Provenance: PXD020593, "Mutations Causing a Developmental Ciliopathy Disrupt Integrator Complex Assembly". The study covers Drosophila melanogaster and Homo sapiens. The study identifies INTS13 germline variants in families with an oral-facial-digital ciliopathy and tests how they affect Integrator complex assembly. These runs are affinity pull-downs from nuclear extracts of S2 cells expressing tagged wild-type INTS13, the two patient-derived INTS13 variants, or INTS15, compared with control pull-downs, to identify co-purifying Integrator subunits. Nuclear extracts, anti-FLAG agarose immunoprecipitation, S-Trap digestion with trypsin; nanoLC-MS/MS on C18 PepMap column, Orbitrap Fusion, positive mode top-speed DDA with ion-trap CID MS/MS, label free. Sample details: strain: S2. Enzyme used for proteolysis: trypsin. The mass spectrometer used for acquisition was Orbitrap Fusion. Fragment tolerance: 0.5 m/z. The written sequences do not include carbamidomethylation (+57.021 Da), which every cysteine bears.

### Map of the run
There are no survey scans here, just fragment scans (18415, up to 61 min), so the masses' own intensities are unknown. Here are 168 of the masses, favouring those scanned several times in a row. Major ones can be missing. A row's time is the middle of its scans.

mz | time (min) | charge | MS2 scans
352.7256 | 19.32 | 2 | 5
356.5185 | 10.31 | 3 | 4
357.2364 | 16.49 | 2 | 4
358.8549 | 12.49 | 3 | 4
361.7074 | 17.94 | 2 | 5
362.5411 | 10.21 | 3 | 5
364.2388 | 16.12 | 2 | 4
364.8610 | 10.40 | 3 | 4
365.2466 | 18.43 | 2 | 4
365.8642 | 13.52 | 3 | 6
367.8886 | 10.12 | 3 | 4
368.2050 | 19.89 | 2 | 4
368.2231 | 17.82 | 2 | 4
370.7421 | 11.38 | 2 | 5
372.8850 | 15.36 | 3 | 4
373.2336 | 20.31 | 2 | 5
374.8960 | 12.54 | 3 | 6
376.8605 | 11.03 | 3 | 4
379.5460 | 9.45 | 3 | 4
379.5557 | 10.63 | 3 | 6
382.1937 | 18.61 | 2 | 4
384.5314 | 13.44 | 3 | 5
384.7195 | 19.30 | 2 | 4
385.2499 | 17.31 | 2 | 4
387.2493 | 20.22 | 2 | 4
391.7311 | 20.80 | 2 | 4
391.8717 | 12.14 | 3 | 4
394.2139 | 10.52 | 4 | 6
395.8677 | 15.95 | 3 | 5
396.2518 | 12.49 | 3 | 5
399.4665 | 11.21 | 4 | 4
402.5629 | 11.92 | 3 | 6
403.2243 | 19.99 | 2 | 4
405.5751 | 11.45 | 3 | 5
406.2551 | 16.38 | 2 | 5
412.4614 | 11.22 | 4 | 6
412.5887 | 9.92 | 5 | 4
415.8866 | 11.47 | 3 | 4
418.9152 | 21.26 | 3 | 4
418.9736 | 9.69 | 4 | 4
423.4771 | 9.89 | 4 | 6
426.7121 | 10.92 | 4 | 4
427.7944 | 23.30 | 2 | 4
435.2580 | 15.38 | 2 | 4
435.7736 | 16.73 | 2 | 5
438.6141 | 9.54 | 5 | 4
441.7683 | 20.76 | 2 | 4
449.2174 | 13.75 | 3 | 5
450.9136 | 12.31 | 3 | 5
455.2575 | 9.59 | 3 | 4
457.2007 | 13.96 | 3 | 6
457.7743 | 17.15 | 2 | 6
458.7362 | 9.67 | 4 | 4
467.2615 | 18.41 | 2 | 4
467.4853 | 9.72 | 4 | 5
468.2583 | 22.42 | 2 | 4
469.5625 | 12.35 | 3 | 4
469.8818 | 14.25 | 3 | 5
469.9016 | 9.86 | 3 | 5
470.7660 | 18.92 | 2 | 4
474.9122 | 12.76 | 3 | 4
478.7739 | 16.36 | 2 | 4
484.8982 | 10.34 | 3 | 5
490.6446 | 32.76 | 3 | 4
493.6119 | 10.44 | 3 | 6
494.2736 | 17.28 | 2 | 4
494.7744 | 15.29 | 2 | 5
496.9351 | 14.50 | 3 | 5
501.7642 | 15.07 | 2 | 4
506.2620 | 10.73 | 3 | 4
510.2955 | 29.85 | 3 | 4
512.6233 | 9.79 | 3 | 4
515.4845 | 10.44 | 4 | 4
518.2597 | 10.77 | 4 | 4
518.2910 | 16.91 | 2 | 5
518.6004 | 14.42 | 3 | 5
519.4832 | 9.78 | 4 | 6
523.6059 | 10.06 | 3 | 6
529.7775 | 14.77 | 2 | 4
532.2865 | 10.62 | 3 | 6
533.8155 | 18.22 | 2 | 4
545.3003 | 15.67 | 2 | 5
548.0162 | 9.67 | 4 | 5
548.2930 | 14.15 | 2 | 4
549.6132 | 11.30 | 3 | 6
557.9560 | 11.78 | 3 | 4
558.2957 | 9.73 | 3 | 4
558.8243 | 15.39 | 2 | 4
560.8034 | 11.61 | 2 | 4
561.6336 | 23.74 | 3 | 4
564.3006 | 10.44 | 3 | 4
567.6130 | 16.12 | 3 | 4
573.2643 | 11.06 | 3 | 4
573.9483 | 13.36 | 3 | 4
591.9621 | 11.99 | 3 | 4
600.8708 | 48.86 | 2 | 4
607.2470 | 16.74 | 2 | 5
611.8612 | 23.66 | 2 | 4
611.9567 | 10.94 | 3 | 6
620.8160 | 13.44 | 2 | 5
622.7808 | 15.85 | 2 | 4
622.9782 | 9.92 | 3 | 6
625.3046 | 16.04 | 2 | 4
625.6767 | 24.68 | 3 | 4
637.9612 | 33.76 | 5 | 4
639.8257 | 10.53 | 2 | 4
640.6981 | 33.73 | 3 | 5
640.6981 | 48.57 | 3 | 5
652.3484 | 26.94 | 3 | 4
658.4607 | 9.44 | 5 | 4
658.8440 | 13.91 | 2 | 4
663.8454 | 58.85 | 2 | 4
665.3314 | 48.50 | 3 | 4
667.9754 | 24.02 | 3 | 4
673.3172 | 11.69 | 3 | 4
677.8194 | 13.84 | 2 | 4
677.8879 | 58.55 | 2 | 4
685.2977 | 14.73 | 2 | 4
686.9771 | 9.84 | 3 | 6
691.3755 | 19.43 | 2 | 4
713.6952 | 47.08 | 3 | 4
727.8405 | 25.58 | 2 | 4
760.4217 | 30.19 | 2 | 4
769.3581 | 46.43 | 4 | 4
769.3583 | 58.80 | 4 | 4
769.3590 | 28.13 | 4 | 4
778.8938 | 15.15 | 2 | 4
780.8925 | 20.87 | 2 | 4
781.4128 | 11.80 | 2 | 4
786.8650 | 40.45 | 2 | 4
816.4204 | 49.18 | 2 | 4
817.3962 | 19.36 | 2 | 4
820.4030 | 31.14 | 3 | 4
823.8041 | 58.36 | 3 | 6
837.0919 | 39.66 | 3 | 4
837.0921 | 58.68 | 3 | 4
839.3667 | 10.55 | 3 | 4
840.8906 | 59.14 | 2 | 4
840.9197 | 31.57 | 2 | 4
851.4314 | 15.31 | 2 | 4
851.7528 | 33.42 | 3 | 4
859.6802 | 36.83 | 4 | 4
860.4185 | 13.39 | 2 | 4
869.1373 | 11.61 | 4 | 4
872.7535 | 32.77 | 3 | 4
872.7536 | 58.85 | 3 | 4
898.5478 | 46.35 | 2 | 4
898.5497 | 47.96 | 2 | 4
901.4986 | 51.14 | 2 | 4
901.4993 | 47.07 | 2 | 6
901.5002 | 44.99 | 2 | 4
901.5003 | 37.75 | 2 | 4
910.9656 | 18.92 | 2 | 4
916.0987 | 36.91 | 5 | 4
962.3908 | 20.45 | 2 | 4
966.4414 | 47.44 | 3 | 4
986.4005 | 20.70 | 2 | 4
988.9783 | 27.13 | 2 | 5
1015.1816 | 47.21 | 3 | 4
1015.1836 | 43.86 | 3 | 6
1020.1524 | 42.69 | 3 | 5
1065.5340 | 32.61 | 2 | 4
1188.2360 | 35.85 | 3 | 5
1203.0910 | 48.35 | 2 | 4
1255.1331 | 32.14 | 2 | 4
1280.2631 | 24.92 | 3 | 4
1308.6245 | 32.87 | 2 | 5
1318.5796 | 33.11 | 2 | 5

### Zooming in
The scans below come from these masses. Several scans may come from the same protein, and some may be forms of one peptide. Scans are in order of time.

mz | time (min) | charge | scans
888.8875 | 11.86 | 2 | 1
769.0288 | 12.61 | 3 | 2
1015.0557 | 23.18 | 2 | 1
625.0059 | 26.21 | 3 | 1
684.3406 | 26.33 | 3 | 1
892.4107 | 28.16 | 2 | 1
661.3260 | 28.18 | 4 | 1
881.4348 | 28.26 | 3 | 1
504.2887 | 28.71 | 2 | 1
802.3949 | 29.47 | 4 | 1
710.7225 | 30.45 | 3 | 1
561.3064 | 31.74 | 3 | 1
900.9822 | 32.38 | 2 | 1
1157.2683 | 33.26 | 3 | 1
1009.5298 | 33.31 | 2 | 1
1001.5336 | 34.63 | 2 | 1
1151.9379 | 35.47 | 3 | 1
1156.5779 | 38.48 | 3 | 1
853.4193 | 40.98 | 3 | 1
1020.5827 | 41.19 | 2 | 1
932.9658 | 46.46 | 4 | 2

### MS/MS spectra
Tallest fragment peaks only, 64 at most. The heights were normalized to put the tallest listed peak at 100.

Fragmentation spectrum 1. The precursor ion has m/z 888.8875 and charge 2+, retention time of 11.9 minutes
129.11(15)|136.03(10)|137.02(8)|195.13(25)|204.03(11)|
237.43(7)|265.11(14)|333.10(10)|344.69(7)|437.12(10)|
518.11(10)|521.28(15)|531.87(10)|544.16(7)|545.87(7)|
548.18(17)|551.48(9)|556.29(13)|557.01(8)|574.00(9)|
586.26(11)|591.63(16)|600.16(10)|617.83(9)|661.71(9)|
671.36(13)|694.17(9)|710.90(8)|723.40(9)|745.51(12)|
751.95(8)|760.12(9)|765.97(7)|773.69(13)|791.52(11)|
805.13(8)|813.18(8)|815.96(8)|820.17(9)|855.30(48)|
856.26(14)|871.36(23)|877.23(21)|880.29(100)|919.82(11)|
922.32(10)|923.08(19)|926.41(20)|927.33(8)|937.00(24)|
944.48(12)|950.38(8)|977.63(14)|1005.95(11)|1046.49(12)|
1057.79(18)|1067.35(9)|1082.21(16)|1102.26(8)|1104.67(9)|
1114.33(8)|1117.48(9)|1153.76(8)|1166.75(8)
Assignments: 333.10 is y3; 548.18 is y5; 855.30 is y8; 926.41 is y9; 557.01 is y10(2+); 195.13 is b2; 437.12 is b6; 922.32 is b10; 815.96 is b17(2+); 129.11 is y1-18; 694.17 is y6-17; 880.29 is prec-18(2+); 136.03 is imm(Y); 856.26 is y8 13C; 927.33 is y9 13C
Candidate peptides:
#1 HGGGAGNNWASGYSQGEK	99%
From: Tubulin gamma-1 chain (gammaTub23C, P23257)

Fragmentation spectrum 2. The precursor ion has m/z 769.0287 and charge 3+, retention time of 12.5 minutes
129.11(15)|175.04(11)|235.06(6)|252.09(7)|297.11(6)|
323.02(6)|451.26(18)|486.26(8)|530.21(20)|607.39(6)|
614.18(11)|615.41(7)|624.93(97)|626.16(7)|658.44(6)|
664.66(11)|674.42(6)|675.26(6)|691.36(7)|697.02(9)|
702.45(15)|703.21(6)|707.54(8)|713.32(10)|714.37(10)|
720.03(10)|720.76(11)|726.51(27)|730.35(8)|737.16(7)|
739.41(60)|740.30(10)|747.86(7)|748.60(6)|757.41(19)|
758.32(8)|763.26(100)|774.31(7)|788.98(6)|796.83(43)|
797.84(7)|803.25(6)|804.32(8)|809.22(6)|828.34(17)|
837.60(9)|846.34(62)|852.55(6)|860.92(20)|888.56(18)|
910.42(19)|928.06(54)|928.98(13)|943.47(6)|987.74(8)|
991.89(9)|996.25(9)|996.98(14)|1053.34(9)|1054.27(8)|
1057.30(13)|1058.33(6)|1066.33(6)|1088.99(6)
Assignments: 175.04 is y1; 530.21 is y4; 323.02 is y5(2+); 774.31 is y6; 624.93 is y10(2+); 739.41 is y13(2+); 796.83 is y14(2+); 846.34 is y15(2+); 996.25 is y17(2+); 1053.34 is y18(2+); 451.26 is b4; 614.18 is b5; 713.32 is b6; 730.35 is y13-18(2+); 297.11 is b3-17
Candidate peptides:
#1 KANHYVNGGDFGNREDQINR with an M+1 precursor	90%
From: Large ribosomal subunit protein uL30 (RpL7, P32100)

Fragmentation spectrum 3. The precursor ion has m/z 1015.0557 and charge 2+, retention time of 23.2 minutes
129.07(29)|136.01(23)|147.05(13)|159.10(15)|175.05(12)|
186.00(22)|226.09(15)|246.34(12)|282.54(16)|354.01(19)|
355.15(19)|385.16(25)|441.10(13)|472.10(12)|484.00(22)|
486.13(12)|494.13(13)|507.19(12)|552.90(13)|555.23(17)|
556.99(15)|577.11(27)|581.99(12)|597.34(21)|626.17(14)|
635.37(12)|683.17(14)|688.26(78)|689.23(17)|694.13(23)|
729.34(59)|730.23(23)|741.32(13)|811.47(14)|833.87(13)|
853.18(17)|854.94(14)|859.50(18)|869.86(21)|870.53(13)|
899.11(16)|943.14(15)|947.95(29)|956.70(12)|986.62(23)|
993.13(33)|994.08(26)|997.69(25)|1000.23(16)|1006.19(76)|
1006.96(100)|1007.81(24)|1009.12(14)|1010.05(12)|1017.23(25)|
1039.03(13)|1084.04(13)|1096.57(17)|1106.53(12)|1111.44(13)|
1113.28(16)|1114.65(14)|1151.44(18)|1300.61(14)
Assignments: 175.05 is y1; 688.26 is y6; 1114.65 is y10; 1300.61 is y12; 472.10 is b4; 729.34 is b7; 385.16 is y3-17; 597.34 is b6-17; 129.07 is a1; 1096.57 is b11-17 or y10-18; 1006.19 is prec-18(2+); 1006.96 is prec-17(2+); 689.23 is y6 13C; 730.23 is b7 13C
Candidate peptides:
#1 RLTTAADSVVVLDNTALNR	90%
From: Tubulin gamma-1 chain (gammaTub23C, P23257)

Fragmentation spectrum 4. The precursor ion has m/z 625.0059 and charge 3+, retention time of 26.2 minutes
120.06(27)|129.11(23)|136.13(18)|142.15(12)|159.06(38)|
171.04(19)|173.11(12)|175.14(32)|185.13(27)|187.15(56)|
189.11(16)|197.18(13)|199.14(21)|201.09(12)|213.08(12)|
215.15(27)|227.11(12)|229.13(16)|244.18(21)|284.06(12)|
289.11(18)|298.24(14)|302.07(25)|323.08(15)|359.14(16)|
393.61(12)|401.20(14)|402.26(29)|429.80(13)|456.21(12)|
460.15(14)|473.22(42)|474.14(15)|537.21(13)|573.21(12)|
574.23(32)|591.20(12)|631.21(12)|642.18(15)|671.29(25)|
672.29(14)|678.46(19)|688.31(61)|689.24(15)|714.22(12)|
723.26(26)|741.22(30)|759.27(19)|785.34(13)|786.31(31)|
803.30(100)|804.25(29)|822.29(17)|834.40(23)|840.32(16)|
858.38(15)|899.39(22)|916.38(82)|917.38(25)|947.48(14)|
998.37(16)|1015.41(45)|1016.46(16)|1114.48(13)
Compared with scan 3, the neutral mass is about 156.10 Da lighter. The peaks in common include scan 3's y1, y6 and y10. Moved by the same mass: scan 3's b7 to 573.21 (b6 here).
Assignments: 175.14 is y1; 289.11 is y2; 402.26 is y3; 473.22 is y4; 574.23 is y5; 688.31 is y6; 803.30 is y7; 916.38 is y8; 1015.41 is y9; 1114.48 is y10; 215.15 is b2; 573.21 is b6; 759.27 is b8; 858.38 is b9; 429.80 is b9(2+); 456.21 is y4-17; 671.29 is y6-17; 785.34 is y7-18; 786.31 is y7-17; 899.39 is y8-17; 741.22 is b8-18; 187.15 is a2; 474.14 is y4 13C; 672.29 is y6-17 13C; 689.24 is y6 13C; 804.25 is y7 13C; 917.38 is y8 13C; 1016.46 is y9 13C
Candidate peptides:
#1 LTTAADSVVVLDNTALNR	99%
From: Tubulin gamma-1 chain (gammaTub23C, P23257)

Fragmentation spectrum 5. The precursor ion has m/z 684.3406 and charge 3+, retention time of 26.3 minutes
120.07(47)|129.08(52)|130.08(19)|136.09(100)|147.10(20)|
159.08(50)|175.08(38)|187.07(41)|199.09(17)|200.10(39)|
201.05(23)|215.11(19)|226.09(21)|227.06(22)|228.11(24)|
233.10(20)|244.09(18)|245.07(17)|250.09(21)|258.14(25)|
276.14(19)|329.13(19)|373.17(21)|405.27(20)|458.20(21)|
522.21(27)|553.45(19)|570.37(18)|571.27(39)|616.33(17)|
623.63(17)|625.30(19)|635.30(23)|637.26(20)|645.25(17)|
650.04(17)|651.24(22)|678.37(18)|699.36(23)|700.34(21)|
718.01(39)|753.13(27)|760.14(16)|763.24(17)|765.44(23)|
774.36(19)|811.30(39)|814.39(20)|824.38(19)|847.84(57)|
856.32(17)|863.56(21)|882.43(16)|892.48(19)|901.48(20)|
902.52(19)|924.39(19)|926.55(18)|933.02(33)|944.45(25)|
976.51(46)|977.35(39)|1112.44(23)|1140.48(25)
Assignments: 175.08 is y1; 651.24 is y5; 811.30 is y6; 924.39 is y7; 1112.44 is y9; 625.30 is y10(2+); 718.01 is y12(2+); 847.84 is y14(2+); 933.02 is y16(2+); 976.51 is y17(2+); 187.07 is b2; 244.09 is b3; 159.08 is a2; 329.13 is a4; 226.09 is b3-18 or y3(2+); 774.36 is y13(2+) or a8; 678.37 is prec-18(3+); 120.07 is imm(F)
Candidate peptides:
#1 VSGLM[+15.9949]LANHTSICSLFER	99%
From: Tubulin gamma-1 chain (gammaTub23C, P23257)

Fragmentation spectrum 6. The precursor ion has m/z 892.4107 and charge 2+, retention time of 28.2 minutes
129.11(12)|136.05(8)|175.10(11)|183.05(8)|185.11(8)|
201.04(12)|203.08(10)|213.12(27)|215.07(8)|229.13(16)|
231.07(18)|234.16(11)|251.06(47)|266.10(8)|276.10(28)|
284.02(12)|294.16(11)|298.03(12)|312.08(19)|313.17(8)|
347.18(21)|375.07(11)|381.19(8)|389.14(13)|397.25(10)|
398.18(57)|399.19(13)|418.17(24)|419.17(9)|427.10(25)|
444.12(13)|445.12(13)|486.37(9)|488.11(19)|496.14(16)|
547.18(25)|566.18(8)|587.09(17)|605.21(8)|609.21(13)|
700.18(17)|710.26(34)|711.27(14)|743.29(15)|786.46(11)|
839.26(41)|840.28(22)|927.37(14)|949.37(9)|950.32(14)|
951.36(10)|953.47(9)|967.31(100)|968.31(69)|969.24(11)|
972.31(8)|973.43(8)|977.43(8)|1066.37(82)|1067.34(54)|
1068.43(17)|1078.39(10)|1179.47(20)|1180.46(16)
Assignments: 175.10 is y1; 276.10 is y2; 347.18 is y3; 418.17 is y4; 547.18 is y5; 710.26 is y6; 839.26 is y7; 967.31 is y8; 1066.37 is y9; 1179.47 is y10; 231.07 is b2; 445.12 is b4; 605.21 is b5; 949.37 is y8-18; 950.32 is y8-17; 312.08 is b3-18; 427.10 is b4-18; 587.09 is b5-18; 700.18 is b6-18; 927.37 is b8-18; 203.08 is a2; 136.05 is imm(Y); 419.17 is y4 13C; 711.27 is y6 13C; 840.28 is y7 13C; 951.36 is y8-17 13C; 968.31 is y8 13C; 1067.34 is y9 13C; 1180.46 is y10 13C
Candidate peptides:
#1 ETVDCLVQEYEAATR	99%
From: Tubulin gamma-1 chain (gammaTub23C, P23257)

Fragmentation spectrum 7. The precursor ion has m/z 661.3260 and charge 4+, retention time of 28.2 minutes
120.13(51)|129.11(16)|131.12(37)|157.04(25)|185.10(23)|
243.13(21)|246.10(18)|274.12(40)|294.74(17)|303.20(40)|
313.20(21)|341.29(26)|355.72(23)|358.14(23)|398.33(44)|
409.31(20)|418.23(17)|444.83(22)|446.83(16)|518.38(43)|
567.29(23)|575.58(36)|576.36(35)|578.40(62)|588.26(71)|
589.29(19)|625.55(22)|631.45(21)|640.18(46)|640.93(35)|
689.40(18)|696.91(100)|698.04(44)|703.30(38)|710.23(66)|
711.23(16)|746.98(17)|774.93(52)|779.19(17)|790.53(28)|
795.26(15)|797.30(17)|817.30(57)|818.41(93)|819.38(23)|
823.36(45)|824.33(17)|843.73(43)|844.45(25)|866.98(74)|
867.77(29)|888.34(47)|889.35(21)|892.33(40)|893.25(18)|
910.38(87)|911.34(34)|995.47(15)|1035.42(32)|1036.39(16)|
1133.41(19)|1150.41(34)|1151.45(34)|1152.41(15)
Assignments: 303.20 is y2; 418.23 is y3; 588.26 is y5; 294.74 is y5(2+); 703.30 is y6; 817.30 is y7; 409.31 is y7(2+); 888.34 is y8; 444.83 is y8(2+); 1035.42 is y9; 518.38 is y9(2+); 1150.41 is y10; 696.91 is y12(2+); 774.93 is y14(2+); 818.41 is y15(2+); 866.98 is y16(2+); 578.40 is y16(3+); 995.47 is y19(2+); 790.53 is y22(3+); 843.73 is y23(3+); 274.12 is b2; 710.23 is b6; 355.72 is b6(2+); 823.36 is b7; 1151.45 is b11; 746.98 is b14(2+); 129.11 is y1-18; 892.33 is b8-18; 246.10 is a2; 795.26 is b15-18(2+) or a7; 910.38 is b8 or y17(2+); 1133.41 is b11-18 or y10-17; 120.13 is imm(F); 589.29 is y5 13C; 711.23 is b6 13C; 824.33 is b7 13C; 889.35 is y8 13C; 893.25 is b8-18 13C; 1036.39 is y9 13C; 1152.41 is b11 13C
Candidate peptides:
#1 LCLEHGISPSGVLEDFANDGLDRK	99%
From: Tubulin gamma-1 chain (gammaTub23C, P23257)

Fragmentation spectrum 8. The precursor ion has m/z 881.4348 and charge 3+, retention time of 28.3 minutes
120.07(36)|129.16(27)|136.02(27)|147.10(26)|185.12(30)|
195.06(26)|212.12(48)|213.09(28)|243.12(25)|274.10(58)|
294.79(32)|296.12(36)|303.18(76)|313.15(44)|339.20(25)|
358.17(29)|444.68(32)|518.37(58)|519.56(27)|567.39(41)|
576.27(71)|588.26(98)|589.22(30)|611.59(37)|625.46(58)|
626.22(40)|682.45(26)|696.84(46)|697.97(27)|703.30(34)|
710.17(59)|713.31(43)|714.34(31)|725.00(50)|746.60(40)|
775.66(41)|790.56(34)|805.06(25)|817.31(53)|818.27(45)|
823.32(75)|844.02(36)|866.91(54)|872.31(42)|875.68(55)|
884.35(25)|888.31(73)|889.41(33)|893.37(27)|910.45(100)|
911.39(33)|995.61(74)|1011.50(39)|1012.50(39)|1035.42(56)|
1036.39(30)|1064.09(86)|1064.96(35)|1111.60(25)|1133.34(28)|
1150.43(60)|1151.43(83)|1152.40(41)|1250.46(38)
The same neutral mass as scan 7, at another charge and at about the same time. Recurring here: that scan's y8(2+), y9, y9(2+), y10, y12(2+), y16(2+), y19(2+) and y22(3+).
Assignments: 147.10 is y1; 303.18 is y2; 588.26 is y5; 703.30 is y6; 817.31 is y7; 888.31 is y8; 444.68 is y8(2+); 1035.42 is y9; 518.37 is y9(2+); 1150.43 is y10; 696.84 is y12(2+); 866.91 is y16(2+); 995.61 is y19(2+); 1064.09 is y20(2+); 790.56 is y22(3+); 274.10 is b2; 710.17 is b6; 823.32 is b7; 1151.43 is b11; 1250.46 is b12; 682.45 is b13(2+); 893.37 is b8-17; 746.60 is y13(2+) or b14(2+); 910.45 is y17(2+) or b8; 1133.34 is y10-17 or b11-18; 875.68 is prec-18(3+); 120.07 is imm(F); 589.22 is y5 13C; 889.41 is y8 13C; 1036.39 is y9 13C; 1152.40 is b11 13C
Candidate peptides:
#1 LCLEHGISPSGVLEDFANDGLDRK	99%
From: Tubulin gamma-1 chain (gammaTub23C, P23257)

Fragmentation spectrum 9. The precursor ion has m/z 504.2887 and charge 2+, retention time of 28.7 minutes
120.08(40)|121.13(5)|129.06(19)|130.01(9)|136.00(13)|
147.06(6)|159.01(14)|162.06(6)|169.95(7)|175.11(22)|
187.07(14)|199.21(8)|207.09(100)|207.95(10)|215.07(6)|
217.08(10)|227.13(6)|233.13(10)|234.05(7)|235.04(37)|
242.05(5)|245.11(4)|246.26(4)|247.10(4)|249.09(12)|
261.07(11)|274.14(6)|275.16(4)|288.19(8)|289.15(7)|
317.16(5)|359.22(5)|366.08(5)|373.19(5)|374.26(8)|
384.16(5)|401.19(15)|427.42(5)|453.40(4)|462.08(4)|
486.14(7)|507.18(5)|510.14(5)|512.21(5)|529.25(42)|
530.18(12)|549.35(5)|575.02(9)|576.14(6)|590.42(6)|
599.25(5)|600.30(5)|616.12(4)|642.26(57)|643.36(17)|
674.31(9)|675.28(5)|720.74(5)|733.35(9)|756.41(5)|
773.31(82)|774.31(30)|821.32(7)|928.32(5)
Assignments: 175.11 is y1; 288.19 is y2; 401.19 is y3; 529.25 is y4; 642.26 is y5; 773.31 is y6; 235.04 is b2; 366.08 is b3; 384.16 is y3-17; 512.21 is y4-17; 756.41 is y6-17; 217.08 is b2-18; 207.09 is a2; 120.08 is imm(F); 530.18 is y4 13C; 643.36 is y5 13C; 774.31 is y6 13C
Candidate peptides:
#1 SFMLQLLR	99%
From: Cyclin-dependent kinase 5 homolog (Cdk5, P48609)

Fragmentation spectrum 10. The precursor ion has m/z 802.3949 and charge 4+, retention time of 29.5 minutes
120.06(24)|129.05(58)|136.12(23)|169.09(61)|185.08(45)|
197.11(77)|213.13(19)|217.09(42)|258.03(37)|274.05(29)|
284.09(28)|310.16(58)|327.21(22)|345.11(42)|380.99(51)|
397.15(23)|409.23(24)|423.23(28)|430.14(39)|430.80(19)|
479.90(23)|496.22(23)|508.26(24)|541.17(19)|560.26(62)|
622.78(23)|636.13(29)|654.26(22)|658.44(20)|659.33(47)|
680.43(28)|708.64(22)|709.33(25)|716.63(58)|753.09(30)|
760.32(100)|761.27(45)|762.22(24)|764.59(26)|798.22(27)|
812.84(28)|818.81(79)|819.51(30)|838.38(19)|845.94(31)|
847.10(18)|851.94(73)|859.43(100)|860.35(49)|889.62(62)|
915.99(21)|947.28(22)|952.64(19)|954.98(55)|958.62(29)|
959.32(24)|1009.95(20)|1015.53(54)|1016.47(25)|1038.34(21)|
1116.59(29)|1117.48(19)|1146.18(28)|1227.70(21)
Assignments: 423.23 is y3; 560.26 is y4; 659.33 is y5; 760.32 is y6; 859.43 is y7; 958.62 is y8; 479.90 is y8(2+); 1015.53 is y9; 508.26 is y9(2+); 1116.59 is y10; 622.78 is y12(2+); 680.43 is y13(2+); 959.32 is y18(2+); 1146.18 is y21(2+); 764.59 is y21(3+); 1227.70 is y22(2+); 818.81 is y22(3+); 851.94 is y23(3+); 889.62 is y24(3+); 954.98 is y26(3+); 129.05 is b2; 258.03 is b3; 345.11 is b4; 541.17 is b6; 654.26 is b7; 798.22 is prec-18(4+); 120.06 is imm(F); 136.12 is imm(Y); 761.27 is y6 13C; 860.35 is y7 13C; 1016.47 is y9 13C; 1117.48 is y10 13C
Candidate peptides:
#1 AGESPVLVYDCVHSYLGN[+0.9840]GATGVVTVHTFR	90%
From: CG15717-PA (Dmel\CG15717, Q9VYG8)

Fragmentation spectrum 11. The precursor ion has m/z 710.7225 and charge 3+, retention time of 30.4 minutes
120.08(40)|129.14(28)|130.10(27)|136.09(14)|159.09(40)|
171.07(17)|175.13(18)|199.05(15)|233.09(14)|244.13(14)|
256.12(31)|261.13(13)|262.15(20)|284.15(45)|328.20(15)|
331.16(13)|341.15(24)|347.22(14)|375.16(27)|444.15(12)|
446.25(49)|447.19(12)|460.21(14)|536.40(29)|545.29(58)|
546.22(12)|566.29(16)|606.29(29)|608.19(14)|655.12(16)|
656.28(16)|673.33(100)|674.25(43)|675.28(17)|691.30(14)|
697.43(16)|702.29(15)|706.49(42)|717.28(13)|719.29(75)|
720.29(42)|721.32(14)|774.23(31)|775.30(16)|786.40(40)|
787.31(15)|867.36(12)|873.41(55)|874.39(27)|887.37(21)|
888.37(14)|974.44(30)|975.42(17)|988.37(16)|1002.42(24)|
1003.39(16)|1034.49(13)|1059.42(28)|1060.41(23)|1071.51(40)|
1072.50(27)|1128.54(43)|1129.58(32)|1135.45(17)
Assignments: 175.13 is y1; 262.15 is y2; 375.16 is y3; 446.25 is y4; 545.29 is y5; 673.33 is y6; 786.40 is y7; 873.41 is y8; 974.44 is y9; 1071.51 is y10; 536.40 is y10(2+); 1128.54 is y11; 706.49 is y13(2+); 331.16 is b3; 606.29 is b5; 719.29 is b6; 1002.42 is b8; 1059.42 is b9; 656.28 is y6-17; 697.43 is y13-18(2+); 702.29 is b6-17; 691.30 is a6; 120.08 is imm(F); 159.09 is imm(W); 447.19 is y4 13C; 546.22 is y5 13C; 674.25 is y6 13C; 720.29 is b6 13C; 787.31 is y7 13C; 874.39 is y8 13C; 975.42 is y9 13C; 1003.39 is b8 13C; 1060.41 is b9 13C; 1072.50 is y10 13C; 1129.58 is y11 13C
Candidate peptides:
#1 KMAQFIPWGPTSIQVALSR	99%
From: Tubulin gamma-1 chain (gammaTub23C, P23257)

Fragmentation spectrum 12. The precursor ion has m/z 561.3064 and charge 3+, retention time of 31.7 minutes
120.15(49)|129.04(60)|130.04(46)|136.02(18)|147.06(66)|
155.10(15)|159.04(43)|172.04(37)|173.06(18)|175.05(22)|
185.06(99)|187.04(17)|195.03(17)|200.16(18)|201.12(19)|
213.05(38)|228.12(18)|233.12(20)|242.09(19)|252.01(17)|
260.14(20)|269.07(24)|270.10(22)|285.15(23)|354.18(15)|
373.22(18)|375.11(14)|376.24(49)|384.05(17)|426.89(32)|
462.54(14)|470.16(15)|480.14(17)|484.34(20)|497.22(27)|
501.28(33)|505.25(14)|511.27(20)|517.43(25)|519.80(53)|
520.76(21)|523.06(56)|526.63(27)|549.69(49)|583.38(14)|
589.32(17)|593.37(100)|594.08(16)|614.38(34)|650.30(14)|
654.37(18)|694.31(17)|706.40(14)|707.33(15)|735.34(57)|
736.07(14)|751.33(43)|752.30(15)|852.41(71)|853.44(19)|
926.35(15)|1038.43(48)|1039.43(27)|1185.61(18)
Assignments: 147.06 is y1; 260.14 is y2; 373.22 is y3; 501.28 is y4; 614.38 is y5; 751.33 is y6; 376.24 is y6(2+); 852.41 is y7; 426.89 is y7(2+); 1038.43 is y8; 519.80 is y8(2+); 1185.61 is y9; 593.37 is y9(2+); 650.30 is y10(2+); 707.33 is y11(2+); 735.34 is y12(2+); 523.06 is y13(3+); 213.05 is b2; 384.05 is b4; 497.22 is b5; 129.04 is y1-18; 195.03 is b2-18; 252.01 is b3-18; 480.14 is b5-17; 185.06 is a2; 242.09 is a3 or y2-18; 120.15 is imm(F); 159.04 is imm(W); 752.30 is y6 13C; 853.44 is y7 13C; 1039.43 is y8 13C
Candidate peptides:
#1 DPGNIFWTHLQLLK	99%
From: DNA-binding protein Ets97D (Ets97D, Q04688)

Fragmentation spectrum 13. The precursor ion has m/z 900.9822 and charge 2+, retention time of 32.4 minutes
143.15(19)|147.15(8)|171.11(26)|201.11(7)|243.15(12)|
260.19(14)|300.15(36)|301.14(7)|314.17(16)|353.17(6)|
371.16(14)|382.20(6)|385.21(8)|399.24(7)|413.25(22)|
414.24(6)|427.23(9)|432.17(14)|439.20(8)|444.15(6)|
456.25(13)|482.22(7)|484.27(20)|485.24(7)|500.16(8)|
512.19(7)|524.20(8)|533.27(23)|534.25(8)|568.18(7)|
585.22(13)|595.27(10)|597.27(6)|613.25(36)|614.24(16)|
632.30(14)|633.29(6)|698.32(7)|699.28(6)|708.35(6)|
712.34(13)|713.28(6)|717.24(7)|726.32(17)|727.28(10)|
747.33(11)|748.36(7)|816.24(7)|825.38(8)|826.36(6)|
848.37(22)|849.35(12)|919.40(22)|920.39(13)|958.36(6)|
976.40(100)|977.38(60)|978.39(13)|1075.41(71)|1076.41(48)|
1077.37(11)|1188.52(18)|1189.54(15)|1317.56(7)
Assignments: 147.15 is y1; 260.19 is y2; 432.17 is y4; 533.27 is y5; 632.30 is y6; 747.33 is y7; 848.37 is y8; 919.40 is y9; 976.40 is y10; 1075.41 is y11; 1188.52 is y12; 1317.56 is y13; 171.11 is b2; 300.15 is b3; 413.25 is b4; 484.27 is b5; 613.25 is b6; 726.32 is b7; 825.38 is b8; 243.15 is y2-17; 958.36 is y10-18; 595.27 is b6-18; 708.35 is b7-18; 143.15 is a2; 385.21 is a4; 456.25 is a5; 585.22 is a6; 698.32 is a7; 485.24 is b5 13C; 534.25 is y5 13C; 614.24 is b6 13C; 633.29 is y6 13C; 727.28 is b7 13C; 849.35 is y8 13C; 920.39 is y9 13C; 977.38 is y10 13C; 1076.41 is y11 13C; 1189.54 is y12 13C
Candidate peptides:
#1 GLELAEIVGATDVTGDIK	99%
From: Heterochromatin protein 1c (HP1c, Q9VCU6)

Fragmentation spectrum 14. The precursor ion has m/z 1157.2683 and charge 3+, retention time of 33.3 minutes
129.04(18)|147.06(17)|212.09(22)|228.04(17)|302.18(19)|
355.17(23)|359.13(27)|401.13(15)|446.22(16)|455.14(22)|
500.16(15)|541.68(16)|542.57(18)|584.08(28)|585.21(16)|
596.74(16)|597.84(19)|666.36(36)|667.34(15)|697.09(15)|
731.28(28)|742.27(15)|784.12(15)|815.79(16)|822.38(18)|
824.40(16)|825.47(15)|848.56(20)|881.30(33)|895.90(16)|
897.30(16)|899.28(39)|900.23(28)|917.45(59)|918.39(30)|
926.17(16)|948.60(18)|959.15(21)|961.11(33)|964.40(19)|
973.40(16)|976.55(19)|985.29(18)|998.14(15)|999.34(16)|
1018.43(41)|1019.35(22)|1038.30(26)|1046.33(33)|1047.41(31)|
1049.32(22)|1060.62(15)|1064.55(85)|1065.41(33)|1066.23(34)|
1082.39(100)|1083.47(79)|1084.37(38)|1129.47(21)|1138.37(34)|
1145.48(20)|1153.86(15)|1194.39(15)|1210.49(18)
Assignments: 147.06 is y1; 822.38 is y7; 985.29 is y8; 1082.39 is y9; 541.68 is y9(2+); 1210.49 is y10; 976.55 is y17(2+); 355.17 is b3; 584.08 is b5; 731.28 is b6; 917.45 is b8; 1064.55 is b9; 824.40 is b14(2+); 881.30 is b15(2+); 129.04 is y1-18; 1194.39 is b21(2+) or y21-18(2+); 918.39 is b8 13C; 1065.41 is b9 13C; 1083.47 is y9 13C
Candidate peptides:
#1 KLIQTFSVFPNQDEISDVVVQPYNSM[+15.9949]LTLK	90%
From: Tubulin gamma-1 chain (gammaTub23C, P23257)

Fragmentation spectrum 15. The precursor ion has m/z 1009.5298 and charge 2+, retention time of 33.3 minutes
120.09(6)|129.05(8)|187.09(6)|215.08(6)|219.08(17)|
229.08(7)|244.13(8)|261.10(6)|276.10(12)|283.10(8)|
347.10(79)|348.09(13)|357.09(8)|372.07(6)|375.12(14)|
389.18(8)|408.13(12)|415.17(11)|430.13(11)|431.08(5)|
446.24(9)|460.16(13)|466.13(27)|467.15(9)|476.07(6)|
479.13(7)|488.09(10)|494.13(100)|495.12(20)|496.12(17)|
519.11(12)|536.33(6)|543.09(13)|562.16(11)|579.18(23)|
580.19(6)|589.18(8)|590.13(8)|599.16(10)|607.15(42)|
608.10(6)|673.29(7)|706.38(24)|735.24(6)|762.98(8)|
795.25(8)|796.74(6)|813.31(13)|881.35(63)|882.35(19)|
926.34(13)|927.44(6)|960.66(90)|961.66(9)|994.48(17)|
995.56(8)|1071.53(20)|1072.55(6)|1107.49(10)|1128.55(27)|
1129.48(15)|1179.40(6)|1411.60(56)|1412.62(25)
Against scan 11, this peptide measures about 112.10 Da lighter. Shared peaks include scan 11's y3, y4, y6, y10, y10(2+), y11 and y13(2+). Shifted by that mass: scan 11's b3 to 219.08 (b2 here), b5 to 494.13 (b4 here), b6 to 607.15 (b5 here).
Assignments: 375.12 is y3; 446.24 is y4; 673.29 is y6; 1071.53 is y10; 536.33 is y10(2+); 1128.55 is y11; 1411.60 is y13; 706.38 is y13(2+); 762.98 is y14(2+); 219.08 is b2; 347.10 is b3; 494.13 is b4; 607.15 is b5; 244.13 is y2-18; 357.09 is y3-18; 476.07 is b4-18; 589.18 is b5-18; 590.13 is b5-17; 466.13 is a4; 579.18 is a5; 495.12 is b4 13C; 608.10 is b5 13C; 1072.55 is y10 13C; 1129.48 is y11 13C; 1412.62 is y13 13C
Candidate peptides:
#1 M[+15.9949]AQFIPWGPTSIQVALSR	99%
From: Tubulin gamma-1 chain (gammaTub23C, P23257)

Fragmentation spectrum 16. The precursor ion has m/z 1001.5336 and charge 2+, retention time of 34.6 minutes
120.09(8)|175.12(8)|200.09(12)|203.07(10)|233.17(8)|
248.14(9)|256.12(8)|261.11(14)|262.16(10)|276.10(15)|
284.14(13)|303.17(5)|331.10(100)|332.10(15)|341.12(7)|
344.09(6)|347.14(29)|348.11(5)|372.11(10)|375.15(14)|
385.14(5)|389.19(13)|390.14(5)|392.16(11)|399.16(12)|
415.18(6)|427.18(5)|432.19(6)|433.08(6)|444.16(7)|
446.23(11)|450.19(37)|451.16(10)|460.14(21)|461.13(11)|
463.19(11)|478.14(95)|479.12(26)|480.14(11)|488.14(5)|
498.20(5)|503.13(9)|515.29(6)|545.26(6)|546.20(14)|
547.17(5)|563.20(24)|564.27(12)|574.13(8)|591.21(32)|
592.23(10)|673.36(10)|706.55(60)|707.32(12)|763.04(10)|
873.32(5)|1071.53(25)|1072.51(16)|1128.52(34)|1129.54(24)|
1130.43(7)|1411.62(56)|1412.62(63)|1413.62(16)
Relative to scan 15, this peptide measures about 15.99 Da lighter. The peaks in common include scan 15's y3, y4, y6, y10, y11, y13, y13(2+) and y14(2+). Moved by the same mass: that scan's b2 to 203.07, b3 to 331.10, b4 to 478.14, b5 to 591.21.
Assignments: 175.12 is y1; 375.15 is y3; 446.23 is y4; 545.26 is y5; 673.36 is y6; 873.32 is y8; 1071.53 is y10; 1128.52 is y11; 1411.62 is y13; 706.55 is y13(2+); 763.04 is y14(2+); 203.07 is b2; 331.10 is b3; 478.14 is b4; 591.21 is b5; 460.14 is b4-18; 574.13 is b5-17; 303.17 is a3; 450.19 is a4; 563.20 is a5; 120.09 is imm(F); 479.12 is b4 13C; 592.23 is b5 13C; 1072.51 is y10 13C; 1412.62 is y13 13C
Candidate peptides:
#1 MAQFIPWGPTSIQVALSR	99%
From: Tubulin gamma-1 chain (gammaTub23C, P23257)

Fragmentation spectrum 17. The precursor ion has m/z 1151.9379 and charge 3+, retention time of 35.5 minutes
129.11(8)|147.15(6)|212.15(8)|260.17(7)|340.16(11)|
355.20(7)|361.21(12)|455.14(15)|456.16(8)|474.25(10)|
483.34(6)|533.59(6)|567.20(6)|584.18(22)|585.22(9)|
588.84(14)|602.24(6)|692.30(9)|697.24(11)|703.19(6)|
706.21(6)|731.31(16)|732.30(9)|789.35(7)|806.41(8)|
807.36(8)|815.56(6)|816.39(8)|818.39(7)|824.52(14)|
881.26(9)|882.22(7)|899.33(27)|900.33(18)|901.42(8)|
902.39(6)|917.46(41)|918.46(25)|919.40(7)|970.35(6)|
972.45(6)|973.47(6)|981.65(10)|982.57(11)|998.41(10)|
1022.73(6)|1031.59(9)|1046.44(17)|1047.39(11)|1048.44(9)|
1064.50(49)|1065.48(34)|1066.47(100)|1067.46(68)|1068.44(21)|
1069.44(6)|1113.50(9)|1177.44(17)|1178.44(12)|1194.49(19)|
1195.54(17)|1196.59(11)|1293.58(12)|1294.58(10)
Compared with scan 14, the neutral mass is about 15.99 Da lighter. Shared peaks include scan 14's b3, b5, b6, b8, b9, b14(2+), b15(2+) and y1. Shifted by that mass, divided by the ion's charge: that scan's y7 to 806.41, y9 to 1066.47, y9(2+) to 533.59, y10 to 1194.49.
Assignments: 147.15 is y1; 260.17 is y2; 361.21 is y3; 474.25 is y4; 692.30 is y6; 806.41 is y7; 1066.47 is y9; 533.59 is y9(2+); 1194.49 is y10; 1293.58 is y11; 697.24 is y12(2+); 355.20 is b3; 483.34 is b4; 584.18 is b5; 731.31 is b6; 818.39 is b7; 917.46 is b8; 1064.50 is b9; 824.52 is b14(2+); 881.26 is b15(2+); 1031.59 is b18(2+); 789.35 is y7-17; 1177.44 is y10-17; 567.20 is b5-17; 1046.44 is b9-18; 585.22 is b5 13C; 732.30 is b6 13C; 918.46 is b8 13C; 1047.39 is b9-18 13C; 1065.48 is b9 13C; 1067.46 is y9 13C; 1178.44 is y10-17 13C; 1294.58 is y11 13C
Candidate peptides:
#1 KLIQTFSVFPNQDEISDVVVQPYNSMLTLK	99%
From: Tubulin gamma-1 chain (gammaTub23C, P23257)

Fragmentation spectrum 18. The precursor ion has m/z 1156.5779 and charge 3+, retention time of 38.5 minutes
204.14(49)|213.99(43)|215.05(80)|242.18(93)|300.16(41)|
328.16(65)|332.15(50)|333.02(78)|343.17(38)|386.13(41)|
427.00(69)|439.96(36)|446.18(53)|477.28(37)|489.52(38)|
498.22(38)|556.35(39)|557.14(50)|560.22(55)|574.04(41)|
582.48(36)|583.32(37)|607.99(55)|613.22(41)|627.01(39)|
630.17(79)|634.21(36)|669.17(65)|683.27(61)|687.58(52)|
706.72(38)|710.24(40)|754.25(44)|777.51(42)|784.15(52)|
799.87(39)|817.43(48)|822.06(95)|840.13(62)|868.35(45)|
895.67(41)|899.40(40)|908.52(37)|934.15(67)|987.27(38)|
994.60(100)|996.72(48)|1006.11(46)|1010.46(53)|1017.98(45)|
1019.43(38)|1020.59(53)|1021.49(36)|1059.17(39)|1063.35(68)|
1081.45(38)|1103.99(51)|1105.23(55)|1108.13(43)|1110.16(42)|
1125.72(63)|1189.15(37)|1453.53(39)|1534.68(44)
Assignments: 204.14 is y2; 333.02 is y3; 446.18 is y4; 630.17 is y6; 1453.53 is y13; 895.67 is y23(3+); 215.05 is b2; 427.00 is b4; 784.15 is b7
Candidate peptides:
#1 LTPDMEPIPCKPIFFDLAM[+15.9949]TYVELPSLEGK	70%
#2 LTPDM[+15.9949]EPIPCKPIFFDLAMTYVELPSLEGK	20%
From: Signal recognition particle subunit SRP68 (Srp68, Q9VSS2)

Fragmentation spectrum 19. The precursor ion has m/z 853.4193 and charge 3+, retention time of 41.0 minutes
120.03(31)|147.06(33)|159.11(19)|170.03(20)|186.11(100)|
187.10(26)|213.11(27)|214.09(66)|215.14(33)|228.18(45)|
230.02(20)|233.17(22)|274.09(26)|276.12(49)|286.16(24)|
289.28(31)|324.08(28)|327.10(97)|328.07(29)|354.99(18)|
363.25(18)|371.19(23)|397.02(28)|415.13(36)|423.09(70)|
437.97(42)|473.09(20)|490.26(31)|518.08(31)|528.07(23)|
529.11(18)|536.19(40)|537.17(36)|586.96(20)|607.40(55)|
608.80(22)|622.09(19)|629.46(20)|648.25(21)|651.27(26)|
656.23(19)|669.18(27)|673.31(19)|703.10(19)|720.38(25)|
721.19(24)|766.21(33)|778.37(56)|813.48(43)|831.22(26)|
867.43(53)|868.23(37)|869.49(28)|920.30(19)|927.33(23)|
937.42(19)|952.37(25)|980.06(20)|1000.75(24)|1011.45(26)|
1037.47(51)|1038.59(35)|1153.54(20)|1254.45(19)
Assignments: 147.06 is y1; 276.12 is y2; 423.09 is y3; 536.19 is y4; 607.40 is y5; 720.38 is y6; 867.43 is y7; 1037.47 is y9; 214.09 is b2; 327.10 is b3; 490.26 is b4; 778.37 is b6; 920.30 is b16(2+); 473.09 is b4-17; 186.11 is a2; 120.03 is imm(F); 868.23 is y7 13C; 1038.59 is y9 13C
Candidate peptides:
#1 NVLYCQPDSDLTDGIFLALFEK	99%
From: 28S rRNA (cytosine-C(5))-methyltransferase (Nsun5, Q9VDZ4)

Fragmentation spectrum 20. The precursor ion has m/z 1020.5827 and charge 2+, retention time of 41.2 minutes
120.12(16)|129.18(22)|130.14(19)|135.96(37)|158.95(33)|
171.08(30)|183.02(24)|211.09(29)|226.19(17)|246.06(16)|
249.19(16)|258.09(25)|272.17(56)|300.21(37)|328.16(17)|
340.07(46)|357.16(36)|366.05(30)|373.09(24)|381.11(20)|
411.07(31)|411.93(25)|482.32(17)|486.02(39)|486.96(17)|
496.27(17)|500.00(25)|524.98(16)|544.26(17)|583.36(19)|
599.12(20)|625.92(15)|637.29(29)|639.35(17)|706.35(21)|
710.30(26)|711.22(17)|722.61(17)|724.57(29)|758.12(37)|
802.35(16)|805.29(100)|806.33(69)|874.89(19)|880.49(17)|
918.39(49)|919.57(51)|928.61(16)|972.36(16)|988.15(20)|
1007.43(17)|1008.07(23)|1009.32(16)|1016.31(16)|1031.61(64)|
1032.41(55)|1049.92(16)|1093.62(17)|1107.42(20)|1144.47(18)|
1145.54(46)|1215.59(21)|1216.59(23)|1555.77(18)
Assignments: 805.29 is y7; 918.39 is y8; 1031.61 is y9; 1144.47 is y10; 1215.59 is y11; 300.21 is b2; 357.16 is b3; 486.02 is b4; 583.36 is b5; 1009.32 is b9; 272.17 is a2; 120.12 is imm(F); 486.96 is b4 13C
Candidate peptides:
#1 WLGEPIEAIIIPSSLFVR	99%
From: Protein arginine N-methyltransferase 5 (csul, Q9U6Y9)

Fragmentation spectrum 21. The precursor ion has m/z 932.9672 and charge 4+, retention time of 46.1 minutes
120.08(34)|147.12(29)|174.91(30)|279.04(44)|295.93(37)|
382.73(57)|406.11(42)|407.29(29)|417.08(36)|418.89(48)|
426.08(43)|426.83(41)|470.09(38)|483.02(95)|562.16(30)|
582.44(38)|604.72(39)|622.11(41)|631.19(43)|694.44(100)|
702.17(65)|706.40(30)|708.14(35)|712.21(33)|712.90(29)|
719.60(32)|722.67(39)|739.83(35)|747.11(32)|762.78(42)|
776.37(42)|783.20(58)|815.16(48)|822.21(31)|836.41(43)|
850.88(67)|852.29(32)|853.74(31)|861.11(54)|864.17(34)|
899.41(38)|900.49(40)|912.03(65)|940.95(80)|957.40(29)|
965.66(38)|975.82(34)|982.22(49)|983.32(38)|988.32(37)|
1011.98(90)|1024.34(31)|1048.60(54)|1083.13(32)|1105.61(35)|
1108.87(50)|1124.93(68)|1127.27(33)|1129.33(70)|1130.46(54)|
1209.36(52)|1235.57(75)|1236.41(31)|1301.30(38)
Assignments: no ion series assigned
Candidate peptides: no reliable match

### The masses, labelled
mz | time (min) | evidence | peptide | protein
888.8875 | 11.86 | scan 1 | HGGGAGNNWASGYSQGEK | gammaTub23C
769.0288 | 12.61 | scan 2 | KANHYVNGGDFGNREDQINR with an M+1 precursor | RpL7
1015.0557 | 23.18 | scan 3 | RLTTAADSVVVLDNTALNR | gammaTub23C
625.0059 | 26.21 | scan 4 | LTTAADSVVVLDNTALNR | gammaTub23C
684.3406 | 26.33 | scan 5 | VSGLM[+15.9949]LANHTSICSLFER | gammaTub23C
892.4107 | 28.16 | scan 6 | ETVDCLVQEYEAATR | gammaTub23C
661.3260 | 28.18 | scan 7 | LCLEHGISPSGVLEDFANDGLDRK | gammaTub23C
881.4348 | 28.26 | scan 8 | LCLEHGISPSGVLEDFANDGLDRK | gammaTub23C
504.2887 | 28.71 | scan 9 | SFMLQLLR | Cdk5
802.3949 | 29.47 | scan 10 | AGESPVLVYDCVHSYLGN[+0.9840]GATGVVTVHTFR | CG15717-PA (Q9VYG8)
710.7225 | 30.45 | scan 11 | KMAQFIPWGPTSIQVALSR | gammaTub23C
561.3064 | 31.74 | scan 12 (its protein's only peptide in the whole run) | DPGNIFWTHLQLLK | Ets97D (rests on one peptide)
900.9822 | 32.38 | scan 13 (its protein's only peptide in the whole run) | GLELAEIVGATDVTGDIK | HP1c (rests on one peptide)
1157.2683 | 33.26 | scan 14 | KLIQTFSVFPNQDEISDVVVQPYNSM[+15.9949]LTLK | gammaTub23C
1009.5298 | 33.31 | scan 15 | M[+15.9949]AQFIPWGPTSIQVALSR | gammaTub23C
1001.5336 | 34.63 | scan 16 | MAQFIPWGPTSIQVALSR | gammaTub23C
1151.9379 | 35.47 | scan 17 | KLIQTFSVFPNQDEISDVVVQPYNSMLTLK | gammaTub23C
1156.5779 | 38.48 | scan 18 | LTPDMEPIPCKPIFFDLAM[+15.9949]TYVELPSLEGK (site uncertain) | Srp68
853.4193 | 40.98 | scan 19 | NVLYCQPDSDLTDGIFLALFEK | Nsun5
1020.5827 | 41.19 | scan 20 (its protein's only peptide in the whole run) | WLGEPIEAIIIPSSLFVR | csul (rests on one peptide)
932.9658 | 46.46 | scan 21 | unknown | -

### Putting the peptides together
- Scans 1, 3, 4, 5, 6, 7, 8, 11, 14, 15, 16 and 17: 9 peptides of Tubulin gamma-1 chain (gammaTub23C, P23257). These scans cover residues 25-48, 96-113, 164-212, 349-367, 378-395 and 431-445 of its 475 residues.